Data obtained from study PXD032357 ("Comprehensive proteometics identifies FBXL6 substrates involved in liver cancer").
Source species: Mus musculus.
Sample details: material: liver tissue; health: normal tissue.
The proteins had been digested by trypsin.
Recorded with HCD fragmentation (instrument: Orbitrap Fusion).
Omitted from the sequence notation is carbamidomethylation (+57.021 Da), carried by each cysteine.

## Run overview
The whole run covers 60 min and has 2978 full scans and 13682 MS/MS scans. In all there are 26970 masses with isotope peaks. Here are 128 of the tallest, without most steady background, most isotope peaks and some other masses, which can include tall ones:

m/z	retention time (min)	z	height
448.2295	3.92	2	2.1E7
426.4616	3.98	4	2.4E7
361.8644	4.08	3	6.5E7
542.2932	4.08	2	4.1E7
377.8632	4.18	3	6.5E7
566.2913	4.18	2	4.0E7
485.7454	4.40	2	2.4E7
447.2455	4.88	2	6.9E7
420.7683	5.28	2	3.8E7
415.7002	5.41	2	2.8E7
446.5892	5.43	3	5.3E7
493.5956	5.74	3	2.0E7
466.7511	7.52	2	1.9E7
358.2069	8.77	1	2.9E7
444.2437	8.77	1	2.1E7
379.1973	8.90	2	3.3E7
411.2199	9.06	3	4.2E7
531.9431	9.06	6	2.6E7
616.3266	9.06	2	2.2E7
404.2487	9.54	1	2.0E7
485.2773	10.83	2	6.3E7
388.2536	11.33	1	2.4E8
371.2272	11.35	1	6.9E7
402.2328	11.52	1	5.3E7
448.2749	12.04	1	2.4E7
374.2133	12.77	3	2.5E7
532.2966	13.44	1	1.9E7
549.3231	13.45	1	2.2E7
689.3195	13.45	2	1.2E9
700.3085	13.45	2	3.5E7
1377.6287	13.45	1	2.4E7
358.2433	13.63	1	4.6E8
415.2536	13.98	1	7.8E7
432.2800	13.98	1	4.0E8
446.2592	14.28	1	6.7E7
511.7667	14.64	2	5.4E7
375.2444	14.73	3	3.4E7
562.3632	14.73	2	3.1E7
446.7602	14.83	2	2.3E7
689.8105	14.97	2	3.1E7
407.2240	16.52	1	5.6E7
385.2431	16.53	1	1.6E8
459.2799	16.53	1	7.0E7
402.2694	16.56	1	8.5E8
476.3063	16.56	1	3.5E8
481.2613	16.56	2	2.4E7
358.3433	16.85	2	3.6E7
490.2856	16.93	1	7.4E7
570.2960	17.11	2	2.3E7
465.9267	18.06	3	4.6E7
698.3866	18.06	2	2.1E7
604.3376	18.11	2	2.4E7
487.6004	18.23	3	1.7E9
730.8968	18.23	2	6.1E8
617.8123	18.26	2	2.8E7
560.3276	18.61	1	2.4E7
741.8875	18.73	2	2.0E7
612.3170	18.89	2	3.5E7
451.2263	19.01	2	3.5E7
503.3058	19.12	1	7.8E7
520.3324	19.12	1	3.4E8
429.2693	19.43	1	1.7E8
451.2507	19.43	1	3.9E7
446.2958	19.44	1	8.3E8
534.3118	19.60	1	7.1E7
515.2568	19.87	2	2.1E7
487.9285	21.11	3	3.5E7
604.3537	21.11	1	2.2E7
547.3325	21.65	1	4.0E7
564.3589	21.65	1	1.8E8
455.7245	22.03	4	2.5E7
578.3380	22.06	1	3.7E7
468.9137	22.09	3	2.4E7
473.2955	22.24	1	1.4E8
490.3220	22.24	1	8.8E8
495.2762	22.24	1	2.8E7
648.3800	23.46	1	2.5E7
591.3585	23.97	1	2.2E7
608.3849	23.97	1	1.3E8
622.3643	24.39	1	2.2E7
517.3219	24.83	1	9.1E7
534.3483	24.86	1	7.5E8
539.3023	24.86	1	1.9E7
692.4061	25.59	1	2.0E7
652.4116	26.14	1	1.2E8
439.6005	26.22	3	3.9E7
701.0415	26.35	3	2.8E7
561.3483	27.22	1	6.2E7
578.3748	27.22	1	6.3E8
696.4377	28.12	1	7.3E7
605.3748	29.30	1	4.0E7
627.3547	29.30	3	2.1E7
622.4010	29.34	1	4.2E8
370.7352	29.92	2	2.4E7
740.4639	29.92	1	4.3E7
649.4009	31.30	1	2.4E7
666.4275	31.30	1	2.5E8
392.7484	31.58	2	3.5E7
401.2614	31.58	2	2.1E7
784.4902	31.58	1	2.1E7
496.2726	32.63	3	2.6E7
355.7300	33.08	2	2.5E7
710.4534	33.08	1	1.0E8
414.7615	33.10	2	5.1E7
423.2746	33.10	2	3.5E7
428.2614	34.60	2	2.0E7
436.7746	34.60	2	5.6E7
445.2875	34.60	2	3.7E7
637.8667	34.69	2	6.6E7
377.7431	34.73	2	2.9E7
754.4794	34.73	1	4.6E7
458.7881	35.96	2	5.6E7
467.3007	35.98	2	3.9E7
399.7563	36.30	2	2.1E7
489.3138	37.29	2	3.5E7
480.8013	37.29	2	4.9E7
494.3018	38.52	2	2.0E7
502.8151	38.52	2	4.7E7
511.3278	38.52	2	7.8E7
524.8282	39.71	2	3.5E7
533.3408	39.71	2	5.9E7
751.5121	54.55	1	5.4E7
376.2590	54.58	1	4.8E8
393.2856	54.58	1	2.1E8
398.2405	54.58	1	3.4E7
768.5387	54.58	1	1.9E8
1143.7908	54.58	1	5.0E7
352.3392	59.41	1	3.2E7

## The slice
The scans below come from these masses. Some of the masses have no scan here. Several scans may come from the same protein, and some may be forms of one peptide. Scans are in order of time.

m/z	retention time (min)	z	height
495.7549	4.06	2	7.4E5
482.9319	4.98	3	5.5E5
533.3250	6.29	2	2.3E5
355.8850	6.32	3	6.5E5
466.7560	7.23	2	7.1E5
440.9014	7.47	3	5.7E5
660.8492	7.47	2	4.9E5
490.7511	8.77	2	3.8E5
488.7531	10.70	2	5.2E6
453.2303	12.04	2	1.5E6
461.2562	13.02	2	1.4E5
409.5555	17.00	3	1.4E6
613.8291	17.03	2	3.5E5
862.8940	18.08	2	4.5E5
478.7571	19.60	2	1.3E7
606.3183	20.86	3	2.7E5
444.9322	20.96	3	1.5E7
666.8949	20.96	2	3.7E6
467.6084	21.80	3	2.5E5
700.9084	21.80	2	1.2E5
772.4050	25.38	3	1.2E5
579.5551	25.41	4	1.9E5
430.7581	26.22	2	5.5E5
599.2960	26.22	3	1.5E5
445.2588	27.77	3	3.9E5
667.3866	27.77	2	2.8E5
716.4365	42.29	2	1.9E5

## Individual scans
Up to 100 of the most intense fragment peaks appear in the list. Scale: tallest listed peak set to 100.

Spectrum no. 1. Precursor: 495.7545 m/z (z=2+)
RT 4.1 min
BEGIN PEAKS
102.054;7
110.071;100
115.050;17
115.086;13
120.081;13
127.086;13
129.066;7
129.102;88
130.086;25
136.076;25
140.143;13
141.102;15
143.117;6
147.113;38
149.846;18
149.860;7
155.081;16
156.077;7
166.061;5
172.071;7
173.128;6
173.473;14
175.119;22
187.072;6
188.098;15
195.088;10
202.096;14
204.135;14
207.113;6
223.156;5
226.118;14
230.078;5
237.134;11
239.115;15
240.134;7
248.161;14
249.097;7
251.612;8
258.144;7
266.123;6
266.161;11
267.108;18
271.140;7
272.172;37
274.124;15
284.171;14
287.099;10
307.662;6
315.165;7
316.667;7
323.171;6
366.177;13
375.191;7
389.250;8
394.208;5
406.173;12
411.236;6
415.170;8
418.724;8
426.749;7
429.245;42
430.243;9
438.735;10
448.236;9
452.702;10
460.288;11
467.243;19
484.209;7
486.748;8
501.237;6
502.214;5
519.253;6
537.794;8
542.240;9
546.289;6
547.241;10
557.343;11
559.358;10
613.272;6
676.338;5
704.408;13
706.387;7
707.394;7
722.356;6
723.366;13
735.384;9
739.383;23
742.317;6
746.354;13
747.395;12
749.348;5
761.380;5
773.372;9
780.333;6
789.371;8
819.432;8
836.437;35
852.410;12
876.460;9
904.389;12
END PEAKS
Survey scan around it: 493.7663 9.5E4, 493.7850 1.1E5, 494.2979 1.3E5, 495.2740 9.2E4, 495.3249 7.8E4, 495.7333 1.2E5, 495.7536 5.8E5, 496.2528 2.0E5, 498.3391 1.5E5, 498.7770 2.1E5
Annotated peaks: 147.11 = y1+, 204.14 = y2+, 429.25 = y4+, 557.34 = y5+, 704.41 = y6+, 819.43 = y7+, 876.46 = y8+, 438.74 = y8++, 467.24 = y9++, 115.05 = b2+, 172.07 = b3+, 287.10 = b4+, 129.10 = y1-H2O+, 130.09 = y1-NH3+, 315.17 = y3-NH3+, 411.24 = y4-H2O+, 486.75 = parent-H2O++, 120.08 = Imm-F
ID: GGGDFKPQGK (prob. 0.99)

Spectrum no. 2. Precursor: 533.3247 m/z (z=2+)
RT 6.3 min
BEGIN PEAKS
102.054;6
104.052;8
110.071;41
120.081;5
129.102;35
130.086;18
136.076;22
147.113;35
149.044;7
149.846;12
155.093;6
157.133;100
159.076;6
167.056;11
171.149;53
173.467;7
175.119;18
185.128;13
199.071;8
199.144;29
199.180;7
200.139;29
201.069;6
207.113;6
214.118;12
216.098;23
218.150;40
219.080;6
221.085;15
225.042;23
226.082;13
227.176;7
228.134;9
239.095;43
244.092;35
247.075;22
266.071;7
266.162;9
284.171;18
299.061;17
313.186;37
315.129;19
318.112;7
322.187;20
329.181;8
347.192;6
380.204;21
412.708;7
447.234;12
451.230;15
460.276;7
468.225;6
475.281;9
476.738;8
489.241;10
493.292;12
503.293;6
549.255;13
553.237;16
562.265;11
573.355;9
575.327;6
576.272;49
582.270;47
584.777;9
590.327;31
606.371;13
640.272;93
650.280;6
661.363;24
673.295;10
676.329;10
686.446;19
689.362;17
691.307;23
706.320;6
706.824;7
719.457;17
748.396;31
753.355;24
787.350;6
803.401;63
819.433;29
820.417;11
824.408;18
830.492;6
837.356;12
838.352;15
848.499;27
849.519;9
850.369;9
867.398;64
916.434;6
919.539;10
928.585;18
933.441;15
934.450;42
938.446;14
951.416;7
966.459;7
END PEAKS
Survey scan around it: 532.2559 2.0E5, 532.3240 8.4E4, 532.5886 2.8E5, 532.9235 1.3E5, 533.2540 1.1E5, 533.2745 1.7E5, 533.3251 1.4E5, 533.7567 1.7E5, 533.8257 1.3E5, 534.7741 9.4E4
Annotated peaks: 147.11 = y1+, 218.15 = y2+, 347.19 = y3+, 460.28 = y4+, 573.36 = y5+, 686.45 = y6+, 928.59 = y7+, 380.20 = b2+, 493.29 = b3+, 606.37 = b4+, 719.46 = b5+, 848.50 = b6+, 919.54 = b7+, 129.10 = y1-H2O+, 130.09 = y1-NH3+, 200.14 = y2-H2O+, 329.18 = y3-H2O+, 475.28 = b3-H2O+, 830.49 = b6-H2O+, 102.05 = Imm-E, 110.07 = Imm-H
ID: HK(gg)ILLEAK (prob. 0.99)

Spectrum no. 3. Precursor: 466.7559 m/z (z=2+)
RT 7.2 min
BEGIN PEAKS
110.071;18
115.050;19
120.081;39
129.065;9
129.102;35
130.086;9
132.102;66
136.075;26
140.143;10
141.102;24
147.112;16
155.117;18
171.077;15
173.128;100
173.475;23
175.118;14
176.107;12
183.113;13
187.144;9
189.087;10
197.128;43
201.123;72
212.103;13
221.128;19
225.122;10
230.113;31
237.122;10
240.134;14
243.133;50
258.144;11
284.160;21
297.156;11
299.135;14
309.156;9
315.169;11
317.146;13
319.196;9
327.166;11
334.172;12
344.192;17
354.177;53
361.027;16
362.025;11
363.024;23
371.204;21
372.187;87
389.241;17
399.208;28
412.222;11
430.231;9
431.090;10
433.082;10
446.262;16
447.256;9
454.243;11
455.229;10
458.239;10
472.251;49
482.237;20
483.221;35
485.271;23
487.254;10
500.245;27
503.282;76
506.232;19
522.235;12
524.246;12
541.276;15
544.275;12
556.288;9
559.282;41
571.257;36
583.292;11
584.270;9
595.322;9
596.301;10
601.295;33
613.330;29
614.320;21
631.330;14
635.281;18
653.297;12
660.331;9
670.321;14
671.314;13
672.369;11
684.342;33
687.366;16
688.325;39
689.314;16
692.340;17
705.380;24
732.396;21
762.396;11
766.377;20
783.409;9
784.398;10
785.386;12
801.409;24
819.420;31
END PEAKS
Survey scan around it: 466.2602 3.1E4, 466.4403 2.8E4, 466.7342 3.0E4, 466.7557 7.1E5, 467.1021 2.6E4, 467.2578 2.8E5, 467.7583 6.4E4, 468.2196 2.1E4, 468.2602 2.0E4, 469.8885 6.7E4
Annotated peaks: 132.10 = y1+, 503.28 = y3+, 732.40 = y5+, 819.42 = y6+, 201.12 = b2+, 430.23 = b4+, 672.37 = b5+, 801.41 = b6+, 243.13 = y2-H2O+, 485.27 = y3-H2O+, 613.33 = y4-H2O+, 614.32 = y4-NH3+, 183.11 = b2-H2O+, 284.16 = b3-H2O+, 412.22 = b4-H2O+, 173.13 = a2+, 458.24 = parent-NH3++, 299.14 = int(STQ-H2O), 317.15 = int(STQ), 454.24 = int(TQK(gg)-H2O), 472.25 = int(TQK(gg)), 482.24 = int(QK(gg)E-H2O), 500.25 = int(QK(gg)E), 559.28 = int(STQK(gg)), 601.30 = int(TQK(gg)E)
ID: ISTQK(gg)EI (prob. 0.99)

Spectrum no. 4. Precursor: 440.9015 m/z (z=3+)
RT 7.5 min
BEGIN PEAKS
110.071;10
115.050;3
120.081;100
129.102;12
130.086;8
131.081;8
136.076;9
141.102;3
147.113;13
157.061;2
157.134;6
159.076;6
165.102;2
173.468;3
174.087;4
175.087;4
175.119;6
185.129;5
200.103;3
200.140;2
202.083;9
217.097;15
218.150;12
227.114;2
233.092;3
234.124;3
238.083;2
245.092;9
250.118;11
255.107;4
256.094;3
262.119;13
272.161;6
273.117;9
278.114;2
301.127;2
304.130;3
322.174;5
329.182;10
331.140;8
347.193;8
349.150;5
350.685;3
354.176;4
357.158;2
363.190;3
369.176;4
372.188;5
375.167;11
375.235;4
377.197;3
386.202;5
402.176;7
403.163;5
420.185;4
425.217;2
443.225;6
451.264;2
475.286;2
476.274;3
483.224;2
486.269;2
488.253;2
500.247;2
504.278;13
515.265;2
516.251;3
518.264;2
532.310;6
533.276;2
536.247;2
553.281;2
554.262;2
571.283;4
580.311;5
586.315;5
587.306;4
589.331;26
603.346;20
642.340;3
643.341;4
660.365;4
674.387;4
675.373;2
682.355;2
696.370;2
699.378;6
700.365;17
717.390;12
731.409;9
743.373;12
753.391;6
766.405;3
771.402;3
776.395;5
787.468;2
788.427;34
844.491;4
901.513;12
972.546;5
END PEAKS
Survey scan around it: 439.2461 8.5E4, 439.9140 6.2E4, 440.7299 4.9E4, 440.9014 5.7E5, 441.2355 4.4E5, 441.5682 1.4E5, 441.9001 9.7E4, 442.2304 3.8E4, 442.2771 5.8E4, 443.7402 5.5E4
Annotated peaks: 147.11 = y1+, 218.15 = y2+, 347.19 = y3+, 589.33 = y4+, 717.39 = y5+, 788.43 = y6+, 901.51 = y7+, 451.26 = y7++, 972.55 = y8+, 262.12 = b2+, 349.15 = b3+, 420.19 = b4+, 533.28 = b5+, 129.10 = y1-H2O+, 130.09 = y1-NH3+, 200.14 = y2-H2O+, 329.18 = y3-H2O+, 699.38 = y5-H2O+, 700.37 = y5-NH3+, 350.69 = y5-NH3++, 771.40 = y6-NH3+, 386.20 = y6-NH3++, 245.09 = b2-NH3+, 331.14 = b3-H2O+, 402.18 = b4-H2O+, 403.16 = b4-NH3+, 515.27 = b5-H2O+, 516.25 = b5-NH3+, 234.12 = a2+, 131.08 = int(SA-CO), 157.13 = int(AL-CO), 159.08 = int(SA), 174.09 = int(NS-CO), 185.13 = int(AL), 200.10 = int(AQ), 202.08 = int(NS), 255.11 = int(NSA-H2O), 272.16 = int(SAL), 273.12 = int(NSA), 354.18 = int(K(gg)E-H2O), 372.19 = int(K(gg)E), 425.22 = int(K(gg)EA-H2O), 443.23 = int(K(gg)EA), 500.25 = int(QK(gg)E), 571.28 = int(AQK(gg)E), 120.08 = Imm-F
ID: FNSALAQK(gg)EAK (prob. 0.99)

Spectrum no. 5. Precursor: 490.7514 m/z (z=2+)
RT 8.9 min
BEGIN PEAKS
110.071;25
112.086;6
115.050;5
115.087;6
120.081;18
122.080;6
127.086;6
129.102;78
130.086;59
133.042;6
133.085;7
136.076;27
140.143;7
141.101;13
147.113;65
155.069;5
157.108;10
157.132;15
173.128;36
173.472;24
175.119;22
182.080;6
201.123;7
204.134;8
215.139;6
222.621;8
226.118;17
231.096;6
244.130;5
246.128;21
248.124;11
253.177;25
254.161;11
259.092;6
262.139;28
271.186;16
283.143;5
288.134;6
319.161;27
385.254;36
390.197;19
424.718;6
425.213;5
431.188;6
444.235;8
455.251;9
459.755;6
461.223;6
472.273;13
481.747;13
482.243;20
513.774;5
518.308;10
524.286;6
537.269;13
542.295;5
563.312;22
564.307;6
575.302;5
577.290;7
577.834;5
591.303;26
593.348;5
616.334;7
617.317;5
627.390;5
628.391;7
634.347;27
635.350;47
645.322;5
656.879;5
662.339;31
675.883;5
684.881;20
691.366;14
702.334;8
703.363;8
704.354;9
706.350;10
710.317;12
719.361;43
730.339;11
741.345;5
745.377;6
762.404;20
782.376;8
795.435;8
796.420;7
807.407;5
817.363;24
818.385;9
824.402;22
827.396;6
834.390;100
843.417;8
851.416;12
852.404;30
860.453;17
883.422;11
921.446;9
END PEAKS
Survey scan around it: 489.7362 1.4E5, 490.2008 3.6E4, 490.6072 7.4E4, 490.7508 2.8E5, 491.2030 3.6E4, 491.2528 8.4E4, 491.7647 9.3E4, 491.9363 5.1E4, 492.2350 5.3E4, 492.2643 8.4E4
Annotated peaks: 147.11 = y1+, 262.14 = y2+, 319.16 = y3+, 390.20 = y4+, 537.27 = y5+, 824.40 = y7+, 254.16 = b2+, 444.24 = b3+, 591.30 = b4+, 662.34 = b5+, 719.36 = b6+, 834.39 = b7+, 129.10 = y1-H2O+, 130.09 = y1-NH3+, 244.13 = y2-H2O+, 710.32 = y6-NH3+, 702.33 = b6-NH3+, 817.36 = b7-NH3+, 563.31 = a4+, 634.35 = a5+, 691.37 = a6+, 481.75 = parent-H2O++, 482.24 = parent-NH3++, 112.09 = Imm-R-NH3, 120.08 = Imm-F
ID: RPW(kyn)FAGDK (prob. 0.90)

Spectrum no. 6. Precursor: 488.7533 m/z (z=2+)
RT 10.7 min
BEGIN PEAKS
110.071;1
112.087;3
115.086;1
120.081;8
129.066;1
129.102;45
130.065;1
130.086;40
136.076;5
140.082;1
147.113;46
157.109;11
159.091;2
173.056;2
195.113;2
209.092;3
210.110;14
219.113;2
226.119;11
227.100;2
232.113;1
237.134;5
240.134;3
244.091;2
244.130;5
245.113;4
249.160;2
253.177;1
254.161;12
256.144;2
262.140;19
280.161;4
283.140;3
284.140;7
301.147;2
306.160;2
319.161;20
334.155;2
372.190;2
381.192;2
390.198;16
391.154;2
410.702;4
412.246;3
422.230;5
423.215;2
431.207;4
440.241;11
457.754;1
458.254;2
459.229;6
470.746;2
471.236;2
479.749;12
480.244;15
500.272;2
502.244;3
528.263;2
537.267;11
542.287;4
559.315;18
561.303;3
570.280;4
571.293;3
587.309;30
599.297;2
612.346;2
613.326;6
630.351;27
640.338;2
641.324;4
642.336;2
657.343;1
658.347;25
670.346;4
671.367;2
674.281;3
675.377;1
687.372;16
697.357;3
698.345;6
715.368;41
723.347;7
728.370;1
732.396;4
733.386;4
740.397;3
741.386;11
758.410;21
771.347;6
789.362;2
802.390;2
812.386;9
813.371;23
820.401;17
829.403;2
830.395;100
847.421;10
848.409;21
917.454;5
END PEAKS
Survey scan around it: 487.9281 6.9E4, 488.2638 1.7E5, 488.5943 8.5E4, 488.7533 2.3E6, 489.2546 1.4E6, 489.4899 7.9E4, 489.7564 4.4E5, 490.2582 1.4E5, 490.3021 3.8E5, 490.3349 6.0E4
Compared with scan 5, the neutral mass is about 4.00 Da lighter. Shared peaks include scan 5's b2+, y1+, y2+, y3+, y4+ and y5+. Moved by the same mass: that scan's b3+ to 440.24, b4+ to 587.31, b5+ to 658.35, b6+ to 715.37, b7+ to 830.40.
Annotated peaks: 147.11 = y1+, 262.14 = y2+, 319.16 = y3+, 390.20 = y4+, 537.27 = y5+, 723.35 = y6+, 820.40 = y7+, 410.70 = y7++, 254.16 = b2+, 440.24 = b3+, 587.31 = b4+, 658.35 = b5+, 715.37 = b6+, 830.40 = b7+, 129.10 = y1-H2O+, 130.09 = y1-NH3+, 244.13 = y2-H2O+, 245.11 = y2-NH3+, 301.15 = y3-H2O+, 372.19 = y4-H2O+, 802.39 = y7-H2O+, 237.13 = b2-NH3+, 422.23 = b3-H2O+, 423.22 = b3-NH3+, 570.28 = b4-NH3+, 640.34 = b5-H2O+, 641.32 = b5-NH3+, 697.36 = b6-H2O+, 698.35 = b6-NH3+, 812.39 = b7-H2O+, 813.37 = b7-NH3+, 412.25 = a3+, 559.32 = a4+, 630.35 = a5+, 687.37 = a6+, 479.75 = parent-H2O++, 480.24 = parent-NH3++, 129.07 = int(AG), 173.06 = int(GD), 219.11 = int(FA), 244.09 = int(AGD), 256.14 = int(PW-CO), 284.14 = int(PW), 306.16 = int(WF-CO), 334.16 = int(WF), 431.21 = int(PWF), 502.24 = int(PWFA), 112.09 = Imm-R-NH3, 120.08 = Imm-F, 159.09 = Imm-W
ID: RPWFAGDK (prob. 0.99)

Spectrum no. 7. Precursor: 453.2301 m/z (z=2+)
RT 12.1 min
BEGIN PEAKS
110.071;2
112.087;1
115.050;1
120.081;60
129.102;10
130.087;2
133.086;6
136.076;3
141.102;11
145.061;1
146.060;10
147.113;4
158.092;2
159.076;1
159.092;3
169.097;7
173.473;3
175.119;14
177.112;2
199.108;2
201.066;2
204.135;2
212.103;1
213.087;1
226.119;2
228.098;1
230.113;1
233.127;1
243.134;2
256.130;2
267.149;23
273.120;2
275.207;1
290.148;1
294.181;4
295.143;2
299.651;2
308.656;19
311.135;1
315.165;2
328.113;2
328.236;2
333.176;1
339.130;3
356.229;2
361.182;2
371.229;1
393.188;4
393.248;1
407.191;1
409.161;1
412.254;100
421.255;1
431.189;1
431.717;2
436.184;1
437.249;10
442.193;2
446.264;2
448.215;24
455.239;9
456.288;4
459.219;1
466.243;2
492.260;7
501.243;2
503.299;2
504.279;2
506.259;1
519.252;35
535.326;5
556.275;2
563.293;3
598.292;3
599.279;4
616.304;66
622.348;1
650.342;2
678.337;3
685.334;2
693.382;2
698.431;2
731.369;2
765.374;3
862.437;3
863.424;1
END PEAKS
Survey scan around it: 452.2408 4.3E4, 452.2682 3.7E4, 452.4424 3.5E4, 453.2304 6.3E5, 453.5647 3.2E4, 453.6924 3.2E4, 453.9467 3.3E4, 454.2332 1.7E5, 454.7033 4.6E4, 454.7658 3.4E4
Annotated peaks: none made
ID: none found

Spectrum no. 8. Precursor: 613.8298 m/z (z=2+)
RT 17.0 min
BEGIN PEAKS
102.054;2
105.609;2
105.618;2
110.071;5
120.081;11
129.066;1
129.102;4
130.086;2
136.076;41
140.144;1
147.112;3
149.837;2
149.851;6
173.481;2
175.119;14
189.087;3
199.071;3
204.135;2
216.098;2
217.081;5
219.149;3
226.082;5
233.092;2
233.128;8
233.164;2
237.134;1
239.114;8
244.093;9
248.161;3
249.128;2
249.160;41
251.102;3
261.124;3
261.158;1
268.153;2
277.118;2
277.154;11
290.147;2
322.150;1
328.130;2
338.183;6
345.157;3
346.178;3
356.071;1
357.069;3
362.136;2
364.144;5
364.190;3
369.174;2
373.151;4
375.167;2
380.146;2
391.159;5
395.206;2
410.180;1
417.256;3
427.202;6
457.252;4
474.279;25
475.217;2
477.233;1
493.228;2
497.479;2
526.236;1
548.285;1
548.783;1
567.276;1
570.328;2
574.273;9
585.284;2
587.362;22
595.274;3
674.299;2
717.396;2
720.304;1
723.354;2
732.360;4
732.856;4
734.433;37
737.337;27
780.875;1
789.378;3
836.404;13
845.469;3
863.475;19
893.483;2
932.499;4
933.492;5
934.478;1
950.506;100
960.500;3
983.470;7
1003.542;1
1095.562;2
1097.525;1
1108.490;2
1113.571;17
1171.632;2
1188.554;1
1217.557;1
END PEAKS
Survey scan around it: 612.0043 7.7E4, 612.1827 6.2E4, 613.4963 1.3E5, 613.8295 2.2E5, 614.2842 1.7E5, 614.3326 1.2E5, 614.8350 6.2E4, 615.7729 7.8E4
Annotated peaks: 175.12 = y1+, 417.26 = y2+, 474.28 = y3+, 587.36 = y4+, 734.43 = y5+, 863.48 = y6+, 950.51 = y7+, 1113.57 = y8+, 277.15 = b2+, 364.19 = b3+, 493.23 = b4+, 457.25 = y3-NH3+, 717.40 = y5-NH3+, 845.47 = y6-H2O+, 932.50 = y7-H2O+, 1095.56 = y8-H2O+, 548.29 = y8-H2O++, 346.18 = b3-H2O+, 475.22 = b4-H2O+, 249.16 = a2+, 189.09 = int(SE-CO), 199.07 = int(SE-H2O), 217.08 = int(SE), 233.09 = int(YS-H2O), 233.16 = int(FL-CO), 251.10 = int(YS), 261.16 = int(FL), 277.12 = int(EF), 362.14 = int(YSE-H2O), 380.15 = int(YSE), 477.23 = int(SEFL), 102.05 = Imm-E, 120.08 = Imm-F, 136.08 = Imm-Y, 548.78 = y8-H2O++ isotope
ID: LYSEFLGK(gg)R (prob. 0.99)

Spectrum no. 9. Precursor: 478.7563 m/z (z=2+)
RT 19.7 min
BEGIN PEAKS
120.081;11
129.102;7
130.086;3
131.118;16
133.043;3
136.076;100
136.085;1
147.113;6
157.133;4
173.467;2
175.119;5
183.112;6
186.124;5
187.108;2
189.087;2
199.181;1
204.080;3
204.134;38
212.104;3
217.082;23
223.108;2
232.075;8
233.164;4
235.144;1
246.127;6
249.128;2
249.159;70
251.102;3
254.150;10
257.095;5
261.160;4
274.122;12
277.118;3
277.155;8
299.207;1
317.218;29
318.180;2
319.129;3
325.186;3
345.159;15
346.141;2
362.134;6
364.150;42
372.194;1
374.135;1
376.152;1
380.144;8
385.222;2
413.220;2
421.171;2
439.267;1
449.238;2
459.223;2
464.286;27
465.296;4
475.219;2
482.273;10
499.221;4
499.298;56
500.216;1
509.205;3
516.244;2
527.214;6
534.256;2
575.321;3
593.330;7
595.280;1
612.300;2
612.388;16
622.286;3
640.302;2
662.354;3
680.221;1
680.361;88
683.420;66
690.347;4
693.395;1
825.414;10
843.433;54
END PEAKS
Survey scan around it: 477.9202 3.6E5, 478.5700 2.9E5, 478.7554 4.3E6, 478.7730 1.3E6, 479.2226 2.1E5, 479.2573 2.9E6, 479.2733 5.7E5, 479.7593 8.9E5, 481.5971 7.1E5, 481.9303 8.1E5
Relative to scan 8, this peptide measures about 270.15 Da lighter. The peaks in common include scan 8's b2+. Shifted by that mass: that scan's y2+ to 147.11 (y1+ here), y3+ to 204.13 (y2+ here), y4+ to 317.22 (y3+ here), y5+ to 464.29 (y4+ here), y6+ to 593.33 (y5+ here).
Annotated peaks: 147.11 = y1+, 204.13 = y2+, 317.22 = y3+, 464.29 = y4+, 593.33 = y5+, 680.36 = y6+, 277.16 = b2+, 640.30 = b5+, 129.10 = y1-H2O+, 130.09 = y1-NH3+, 186.12 = y2-H2O+, 187.11 = y2-NH3+, 299.21 = y3-H2O+, 575.32 = y5-H2O+, 662.35 = y6-H2O+, 825.41 = y7-H2O+, 475.22 = b4-H2O+, 622.29 = b5-H2O+, 249.16 = a2+, 612.30 = a5+, 189.09 = int(SE-CO), 217.08 = int(SE), 223.11 = int(YS-CO), 233.16 = int(FL-CO), 251.10 = int(YS), 261.16 = int(FL), 277.12 = int(EF), 318.18 = int(FLG), 346.14 = int(SEF-H2O), 362.13 = int(YSE-H2O), 364.15 = int(SEF), 380.14 = int(YSE), 527.21 = int(YSEF), 120.08 = Imm-F, 136.08 = Imm-Y
ID: LYSEFLGK (prob. 0.99)

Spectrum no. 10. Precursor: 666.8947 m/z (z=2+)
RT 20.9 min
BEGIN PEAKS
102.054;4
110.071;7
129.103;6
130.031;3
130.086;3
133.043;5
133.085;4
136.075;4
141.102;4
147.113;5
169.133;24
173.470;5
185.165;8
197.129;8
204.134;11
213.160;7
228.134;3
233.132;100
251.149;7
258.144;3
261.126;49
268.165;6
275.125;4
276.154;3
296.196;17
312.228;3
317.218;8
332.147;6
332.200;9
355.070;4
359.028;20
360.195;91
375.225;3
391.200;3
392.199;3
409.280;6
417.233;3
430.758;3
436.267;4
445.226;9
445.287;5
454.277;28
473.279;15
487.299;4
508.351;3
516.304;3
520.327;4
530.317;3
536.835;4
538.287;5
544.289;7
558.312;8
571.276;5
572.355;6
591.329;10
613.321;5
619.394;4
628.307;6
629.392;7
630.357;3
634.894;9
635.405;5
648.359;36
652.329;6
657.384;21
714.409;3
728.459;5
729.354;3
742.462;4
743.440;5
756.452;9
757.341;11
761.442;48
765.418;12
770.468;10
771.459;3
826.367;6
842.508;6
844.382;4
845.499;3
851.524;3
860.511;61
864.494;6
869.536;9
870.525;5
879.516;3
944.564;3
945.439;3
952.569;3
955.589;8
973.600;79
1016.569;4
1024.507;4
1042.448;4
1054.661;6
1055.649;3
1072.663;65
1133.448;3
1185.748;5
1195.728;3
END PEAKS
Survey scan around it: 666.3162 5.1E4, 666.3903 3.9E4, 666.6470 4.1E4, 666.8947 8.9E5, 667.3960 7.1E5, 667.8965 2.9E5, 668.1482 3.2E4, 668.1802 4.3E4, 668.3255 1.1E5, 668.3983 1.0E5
Annotated peaks: 147.11 = y1+, 204.13 = y2+, 317.22 = y3+, 454.28 = y4+, 648.36 = y6+, 761.44 = y7+, 860.51 = y8+, 430.76 = y8++, 973.60 = y9+, 487.30 = y9++, 1072.66 = y10+, 536.84 = y10++, 1185.75 = y11+, 261.13 = b2+, 360.20 = b3+, 473.28 = b4+, 879.52 = b8+, 1016.57 = b9+, 129.10 = y1-H2O+, 130.09 = y1-NH3+, 436.27 = y4-H2O+, 197.13 = b2-CH4SO+, 296.20 = b3-CH4SO+, 409.28 = b4-CH4SO+, 508.35 = b5-CH4SO+, 952.57 = b9-CH4SO+, 233.13 = a2+, 332.20 = a3+, 445.29 = a4+, 634.89 = parent-CH4SO++, 185.17 = int(IV-CO), 213.16 = int(IV), 251.15 = int(HL), 275.13 = int(HH), 312.23 = int(VIV), 332.15 = int(GHH), 110.07 = Imm-H
ID: M(ox)IVIVLGHHLGK (prob. 0.99)

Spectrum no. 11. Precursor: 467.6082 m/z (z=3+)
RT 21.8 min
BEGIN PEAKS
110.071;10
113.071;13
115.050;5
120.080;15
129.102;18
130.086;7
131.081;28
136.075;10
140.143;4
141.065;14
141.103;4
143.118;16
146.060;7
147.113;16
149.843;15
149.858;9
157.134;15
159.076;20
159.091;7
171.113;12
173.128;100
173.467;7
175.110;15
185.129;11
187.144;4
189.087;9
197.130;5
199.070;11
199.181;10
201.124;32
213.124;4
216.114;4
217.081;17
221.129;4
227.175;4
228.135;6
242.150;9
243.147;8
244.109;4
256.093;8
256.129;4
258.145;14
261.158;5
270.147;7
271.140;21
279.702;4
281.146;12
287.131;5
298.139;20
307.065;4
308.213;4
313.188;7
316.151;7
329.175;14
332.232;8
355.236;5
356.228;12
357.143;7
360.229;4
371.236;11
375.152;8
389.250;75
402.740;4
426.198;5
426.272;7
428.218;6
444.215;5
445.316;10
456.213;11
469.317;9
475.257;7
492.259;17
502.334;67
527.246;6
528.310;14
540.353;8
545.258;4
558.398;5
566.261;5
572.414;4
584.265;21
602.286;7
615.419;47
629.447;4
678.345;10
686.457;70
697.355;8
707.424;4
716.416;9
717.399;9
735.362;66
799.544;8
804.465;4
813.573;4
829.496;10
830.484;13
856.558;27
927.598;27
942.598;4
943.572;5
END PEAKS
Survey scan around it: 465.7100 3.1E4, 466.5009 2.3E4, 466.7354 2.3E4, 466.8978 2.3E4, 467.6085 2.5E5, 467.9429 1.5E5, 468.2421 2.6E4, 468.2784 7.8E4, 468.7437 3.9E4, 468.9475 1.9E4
Annotated peaks: 147.11 = y1+, 389.25 = y2+, 502.33 = y3+, 615.42 = y4+, 308.21 = y4++, 686.46 = y5+, 799.54 = y6+, 856.56 = y7+, 927.60 = y8+, 159.08 = b2+, 375.15 = b4+, 545.26 = b6+, 129.10 = y1-H2O+, 130.09 = y1-NH3+, 141.07 = b2-H2O+, 256.09 = b3-H2O+, 357.14 = b4-H2O+, 456.21 = b5-H2O+, 527.25 = b6-H2O+, 584.27 = b7-H2O+, 697.36 = b8-H2O+, 131.08 = a2+, 228.14 = int(VAG), 242.15 = int(AGI), 298.14 = int(DTV-H2O), 313.19 = int(AGIA), 316.15 = int(DTV), 355.24 = int(GIAL), 540.35 = int(ALIK(gg))
ID: GTDTVAGIALIK(gg)K (prob. 0.99)

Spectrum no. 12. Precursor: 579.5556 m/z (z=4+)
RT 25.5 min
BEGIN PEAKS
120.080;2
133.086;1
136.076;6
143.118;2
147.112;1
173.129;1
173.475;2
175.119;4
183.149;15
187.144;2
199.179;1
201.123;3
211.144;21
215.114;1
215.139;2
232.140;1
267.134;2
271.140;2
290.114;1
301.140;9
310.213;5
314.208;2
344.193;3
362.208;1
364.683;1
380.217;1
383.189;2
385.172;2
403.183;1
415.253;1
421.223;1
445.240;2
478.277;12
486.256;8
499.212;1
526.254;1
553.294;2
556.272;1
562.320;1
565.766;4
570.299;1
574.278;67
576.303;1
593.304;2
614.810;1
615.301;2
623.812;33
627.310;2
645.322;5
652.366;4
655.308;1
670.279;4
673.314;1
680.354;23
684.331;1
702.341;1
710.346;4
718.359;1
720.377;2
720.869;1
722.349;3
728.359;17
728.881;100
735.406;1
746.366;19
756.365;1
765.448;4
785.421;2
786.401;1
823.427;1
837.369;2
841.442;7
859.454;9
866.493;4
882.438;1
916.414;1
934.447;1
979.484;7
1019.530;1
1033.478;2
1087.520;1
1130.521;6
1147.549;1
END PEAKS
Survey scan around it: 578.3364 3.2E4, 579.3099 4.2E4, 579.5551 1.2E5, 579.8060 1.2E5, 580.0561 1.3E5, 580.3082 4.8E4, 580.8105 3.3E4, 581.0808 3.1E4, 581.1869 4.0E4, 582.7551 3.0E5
Annotated peaks: 175.12 = y1+, 232.14 = y2+, 478.28 = y4+, 593.30 = y5+, 722.35 = y6+, 837.37 = y7+, 1147.55 = y10+, 383.19 = y10+++, 623.81 = y11++, 680.35 = y12++, 728.88 = y13++, 486.26 = y13+++, 785.42 = y14++, 344.19 = b2+, 445.24 = b3+, 574.28 = b4+, 645.32 = b5+, 746.37 = b6+, 859.45 = b7+, 215.11 = y2-NH3+, 1033.48 = y9-NH3+, 1130.52 = y10-NH3+, 565.77 = y10-NH3++, 614.81 = y11-H2O++, 615.30 = y11-NH3++, 556.27 = b4-H2O+, 627.31 = b5-H2O+, 728.36 = b6-H2O+, 364.68 = b6-H2O++, 841.44 = b7-H2O+, 421.22 = b7-H2O++, 183.15 = int(IP-CO), 187.14 = int(TI-CO), 211.14 = int(IP), 215.14 = int(TI), 310.21 = int(PLV), 403.18 = int(TEAT), 670.28 = int(PGRDED), 120.08 = Imm-F
ID: TK(gg)TEATIPLVPGRDEDFVGR (prob. 0.99)

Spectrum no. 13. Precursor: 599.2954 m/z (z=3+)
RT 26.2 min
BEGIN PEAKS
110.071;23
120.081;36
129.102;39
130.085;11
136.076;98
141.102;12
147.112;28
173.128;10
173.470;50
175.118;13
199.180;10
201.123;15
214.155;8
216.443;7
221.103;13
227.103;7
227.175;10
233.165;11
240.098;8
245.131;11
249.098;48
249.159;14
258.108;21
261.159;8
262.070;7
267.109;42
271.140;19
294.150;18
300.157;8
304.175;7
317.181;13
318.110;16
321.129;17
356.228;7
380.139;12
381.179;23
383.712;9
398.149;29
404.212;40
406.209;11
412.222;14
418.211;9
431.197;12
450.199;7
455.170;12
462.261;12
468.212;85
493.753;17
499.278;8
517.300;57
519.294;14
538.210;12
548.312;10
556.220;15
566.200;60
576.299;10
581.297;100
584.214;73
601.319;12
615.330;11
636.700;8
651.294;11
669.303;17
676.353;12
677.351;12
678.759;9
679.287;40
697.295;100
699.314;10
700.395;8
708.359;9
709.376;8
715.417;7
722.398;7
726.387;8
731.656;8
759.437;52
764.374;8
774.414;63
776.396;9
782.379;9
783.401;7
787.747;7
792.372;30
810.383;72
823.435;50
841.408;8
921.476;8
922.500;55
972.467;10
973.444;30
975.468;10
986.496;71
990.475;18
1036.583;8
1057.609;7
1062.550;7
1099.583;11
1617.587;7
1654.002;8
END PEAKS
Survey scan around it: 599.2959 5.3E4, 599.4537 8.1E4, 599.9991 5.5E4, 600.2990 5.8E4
Annotated peaks: 147.11 = y1+, 294.15 = y2+, 381.18 = y3+, 468.21 = y4+, 581.30 = y5+, 823.44 = y6+, 412.22 = y6++, 986.50 = y7+, 493.75 = y7++, 1099.58 = y8+, 267.11 = b2+, 398.15 = b3+, 455.17 = b4+, 584.21 = b5+, 697.30 = b6+, 810.38 = b7+, 973.44 = b8+, 708.36 = b11++, 129.10 = y1-H2O+, 130.09 = y1-NH3+, 317.18 = y3-CH4SO+, 404.21 = y4-CH4SO+, 450.20 = y4-H2O+, 517.30 = y5-CH4SO+, 759.44 = y6-CH4SO+, 922.50 = y7-CH4SO+, 249.10 = b2-H2O+, 380.14 = b3-H2O+, 566.20 = b5-H2O+, 679.29 = b6-H2O+, 792.37 = b7-H2O+, 556.22 = a5+, 669.30 = a6+, 173.13 = int(LS-CO), 199.18 = int(IL-CO), 201.12 = int(LS), 227.18 = int(IL), 300.16 = int(GEI), 318.11 = int(MGE), 356.23 = int(K(gg)L), 406.21 = int(YK(gg)), 431.20 = int(MGEI), 519.29 = int(LYK(gg)), 110.07 = Imm-H, 136.08 = Imm-Y
ID: EHMGEILYK(gg)LSSM(ox)K (prob. 0.99)

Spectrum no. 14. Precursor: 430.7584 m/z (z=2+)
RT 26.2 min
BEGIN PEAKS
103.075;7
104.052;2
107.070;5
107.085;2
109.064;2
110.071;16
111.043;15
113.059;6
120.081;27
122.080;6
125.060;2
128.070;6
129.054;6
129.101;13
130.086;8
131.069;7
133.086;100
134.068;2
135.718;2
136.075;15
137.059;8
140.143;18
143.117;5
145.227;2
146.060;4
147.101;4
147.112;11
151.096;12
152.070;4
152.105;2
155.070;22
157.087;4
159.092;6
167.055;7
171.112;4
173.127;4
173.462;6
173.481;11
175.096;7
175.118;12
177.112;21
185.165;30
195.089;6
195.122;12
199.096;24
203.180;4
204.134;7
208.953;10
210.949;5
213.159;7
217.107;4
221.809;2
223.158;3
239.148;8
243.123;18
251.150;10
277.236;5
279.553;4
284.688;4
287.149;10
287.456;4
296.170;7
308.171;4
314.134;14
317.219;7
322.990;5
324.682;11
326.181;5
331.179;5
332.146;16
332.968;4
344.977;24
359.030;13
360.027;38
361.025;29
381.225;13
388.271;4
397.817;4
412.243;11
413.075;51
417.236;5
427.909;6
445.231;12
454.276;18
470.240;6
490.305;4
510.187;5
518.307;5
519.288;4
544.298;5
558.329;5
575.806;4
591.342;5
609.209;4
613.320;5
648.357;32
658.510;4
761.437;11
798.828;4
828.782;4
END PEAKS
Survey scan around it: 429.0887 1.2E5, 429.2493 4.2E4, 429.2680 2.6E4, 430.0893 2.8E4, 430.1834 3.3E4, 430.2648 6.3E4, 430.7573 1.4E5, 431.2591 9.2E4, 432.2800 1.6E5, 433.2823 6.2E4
Against scan 10, the neutral mass is about 472.27 Da lighter. The peaks in common include scan 10's y1+, y2+, y3+, y4+, y6+ and y7+. Moved by the same mass: scan 10's b9+ to 544.30 (b5+ here).
Annotated peaks: 147.11 = y1+, 204.13 = y2+, 317.22 = y3+, 454.28 = y4+, 591.34 = y5+, 296.17 = y5++, 648.36 = y6+, 324.68 = y6++, 761.44 = y7+, 381.23 = y7++, 213.16 = b2+, 544.30 = b5+, 129.10 = y1-H2O+, 130.09 = y1-NH3+, 185.17 = a2+, 110.07 = Imm-H
ID: VLGHHLGK (prob. 0.99)

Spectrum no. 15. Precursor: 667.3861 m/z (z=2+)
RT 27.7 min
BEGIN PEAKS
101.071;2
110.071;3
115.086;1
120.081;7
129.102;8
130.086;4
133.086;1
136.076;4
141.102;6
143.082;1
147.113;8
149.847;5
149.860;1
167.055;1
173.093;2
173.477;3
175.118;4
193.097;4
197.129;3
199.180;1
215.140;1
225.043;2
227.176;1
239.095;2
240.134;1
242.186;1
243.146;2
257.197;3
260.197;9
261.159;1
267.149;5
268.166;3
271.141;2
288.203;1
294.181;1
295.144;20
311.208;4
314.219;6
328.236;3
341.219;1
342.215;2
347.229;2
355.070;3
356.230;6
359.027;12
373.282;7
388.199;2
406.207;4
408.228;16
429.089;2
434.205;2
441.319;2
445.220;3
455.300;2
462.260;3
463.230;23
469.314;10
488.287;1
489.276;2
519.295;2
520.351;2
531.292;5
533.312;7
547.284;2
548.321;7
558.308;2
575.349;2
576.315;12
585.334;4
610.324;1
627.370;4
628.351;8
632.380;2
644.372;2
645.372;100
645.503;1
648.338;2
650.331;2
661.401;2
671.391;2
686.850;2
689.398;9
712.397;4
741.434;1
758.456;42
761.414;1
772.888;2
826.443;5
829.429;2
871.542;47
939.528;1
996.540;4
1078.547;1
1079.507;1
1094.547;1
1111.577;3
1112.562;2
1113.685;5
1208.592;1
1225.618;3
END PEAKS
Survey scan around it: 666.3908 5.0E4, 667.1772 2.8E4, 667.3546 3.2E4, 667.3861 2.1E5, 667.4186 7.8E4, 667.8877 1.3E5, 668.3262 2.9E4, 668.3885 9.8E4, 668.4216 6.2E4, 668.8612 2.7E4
Annotated peaks: 175.12 = y1+, 288.20 = y2+, 548.32 = y4+, 645.37 = y5+, 758.46 = y6+, 871.54 = y7+, 1113.69 = y8+, 463.23 = b3+, 576.32 = b4+, 689.40 = b5+, 531.29 = y4-NH3+, 628.35 = y5-NH3+, 741.43 = y6-NH3+, 445.22 = b3-H2O+, 558.31 = b4-H2O+, 671.39 = b5-H2O+, 193.10 = a2+, 661.40 = a5+, 199.18 = int(LL-CO), 227.18 = int(LL), 328.24 = int(K(gg)L-CO), 356.23 = int(K(gg)L), 406.21 = int(YK(gg)), 469.31 = int(K(gg)LL), 519.30 = int(YK(gg)L), 632.38 = int(YK(gg)LL), 136.08 = Imm-Y
ID: GYK(gg)LLPPYLR (prob. 0.99)

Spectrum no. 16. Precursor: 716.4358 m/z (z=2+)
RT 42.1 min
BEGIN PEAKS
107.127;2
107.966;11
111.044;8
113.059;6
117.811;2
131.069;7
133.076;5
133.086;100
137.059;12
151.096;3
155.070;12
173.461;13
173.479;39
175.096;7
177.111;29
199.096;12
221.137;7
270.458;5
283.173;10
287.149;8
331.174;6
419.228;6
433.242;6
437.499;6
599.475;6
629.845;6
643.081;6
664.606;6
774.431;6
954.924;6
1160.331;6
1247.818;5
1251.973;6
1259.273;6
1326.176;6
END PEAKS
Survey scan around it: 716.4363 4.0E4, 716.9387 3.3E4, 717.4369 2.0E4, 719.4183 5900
Annotated peaks: none made
ID: unknown

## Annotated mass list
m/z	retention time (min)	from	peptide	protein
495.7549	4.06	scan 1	GGGDFKPQGK	Ncl
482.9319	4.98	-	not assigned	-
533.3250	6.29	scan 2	HK(gg)ILLEAK	Kynu
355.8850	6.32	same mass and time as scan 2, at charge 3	HK(gg)ILLEAK	Kynu
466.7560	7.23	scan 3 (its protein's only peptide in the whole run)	ISTQK(gg)EI	Cav1 (rests on one peptide)
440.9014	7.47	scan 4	FNSALAQK(gg)EAK	Itm2b
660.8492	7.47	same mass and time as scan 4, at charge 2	FNSALAQK(gg)EAK	Itm2b
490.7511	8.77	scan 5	RPW(kyn)FAGDK	Gstm1 (or a close relative)
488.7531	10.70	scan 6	RPWFAGDK	Gstm1 (or a close relative)
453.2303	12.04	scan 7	not assigned	-
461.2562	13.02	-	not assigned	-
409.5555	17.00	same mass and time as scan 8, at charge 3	LYSEFLGK(gg)R	Gstm1 (or a close relative)
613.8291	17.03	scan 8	LYSEFLGK(gg)R	Gstm1 (or a close relative)
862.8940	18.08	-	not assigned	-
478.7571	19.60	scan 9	LYSEFLGK	Gstm1 (or a close relative)
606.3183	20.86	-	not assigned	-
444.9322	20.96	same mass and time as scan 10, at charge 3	M(ox)IVIVLGHHLGK	Hbb-bs
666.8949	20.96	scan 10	M(ox)IVIVLGHHLGK	Hbb-bs
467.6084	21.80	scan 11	GTDTVAGIALIK(gg)K	Nampt
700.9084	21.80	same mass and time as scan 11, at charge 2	GTDTVAGIALIK(gg)K	Nampt
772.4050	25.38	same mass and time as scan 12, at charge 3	TK(gg)TEATIPLVPGRDEDFVGR	Ndfip1
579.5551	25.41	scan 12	TK(gg)TEATIPLVPGRDEDFVGR	Ndfip1
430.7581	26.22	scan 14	VLGHHLGK	Hbb-bs (or a close relative)
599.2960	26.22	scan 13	EHMGEILYK(gg)LSSM(ox)K	Atp6v1a
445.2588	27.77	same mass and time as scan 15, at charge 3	GYK(gg)LLPPYLR	Nampt
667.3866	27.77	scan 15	GYK(gg)LLPPYLR	Nampt
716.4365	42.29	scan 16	not assigned	-

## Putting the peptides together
- Scans 5, 6, 8 and 9: 3 peptides of Glutathione S-transferase Mu 1 (Gstm1, P10649). These scans cover residues 137-152 of its 218 residues. Each could also come from a close relative.
- Scans 10 and 14: 2 peptides of Beta-globin (Hbb-bs, A8DUK4). These scans cover residues 110-121 of its 147 residues. 1 of the peptides could also come from a close relative.
- Scans 11 and 15: 2 peptides of Nicotinamide phosphoribosyltransferase (Nampt, Q99KQ4). These scans cover residues 217-229 and 340-349 of its 491 residues.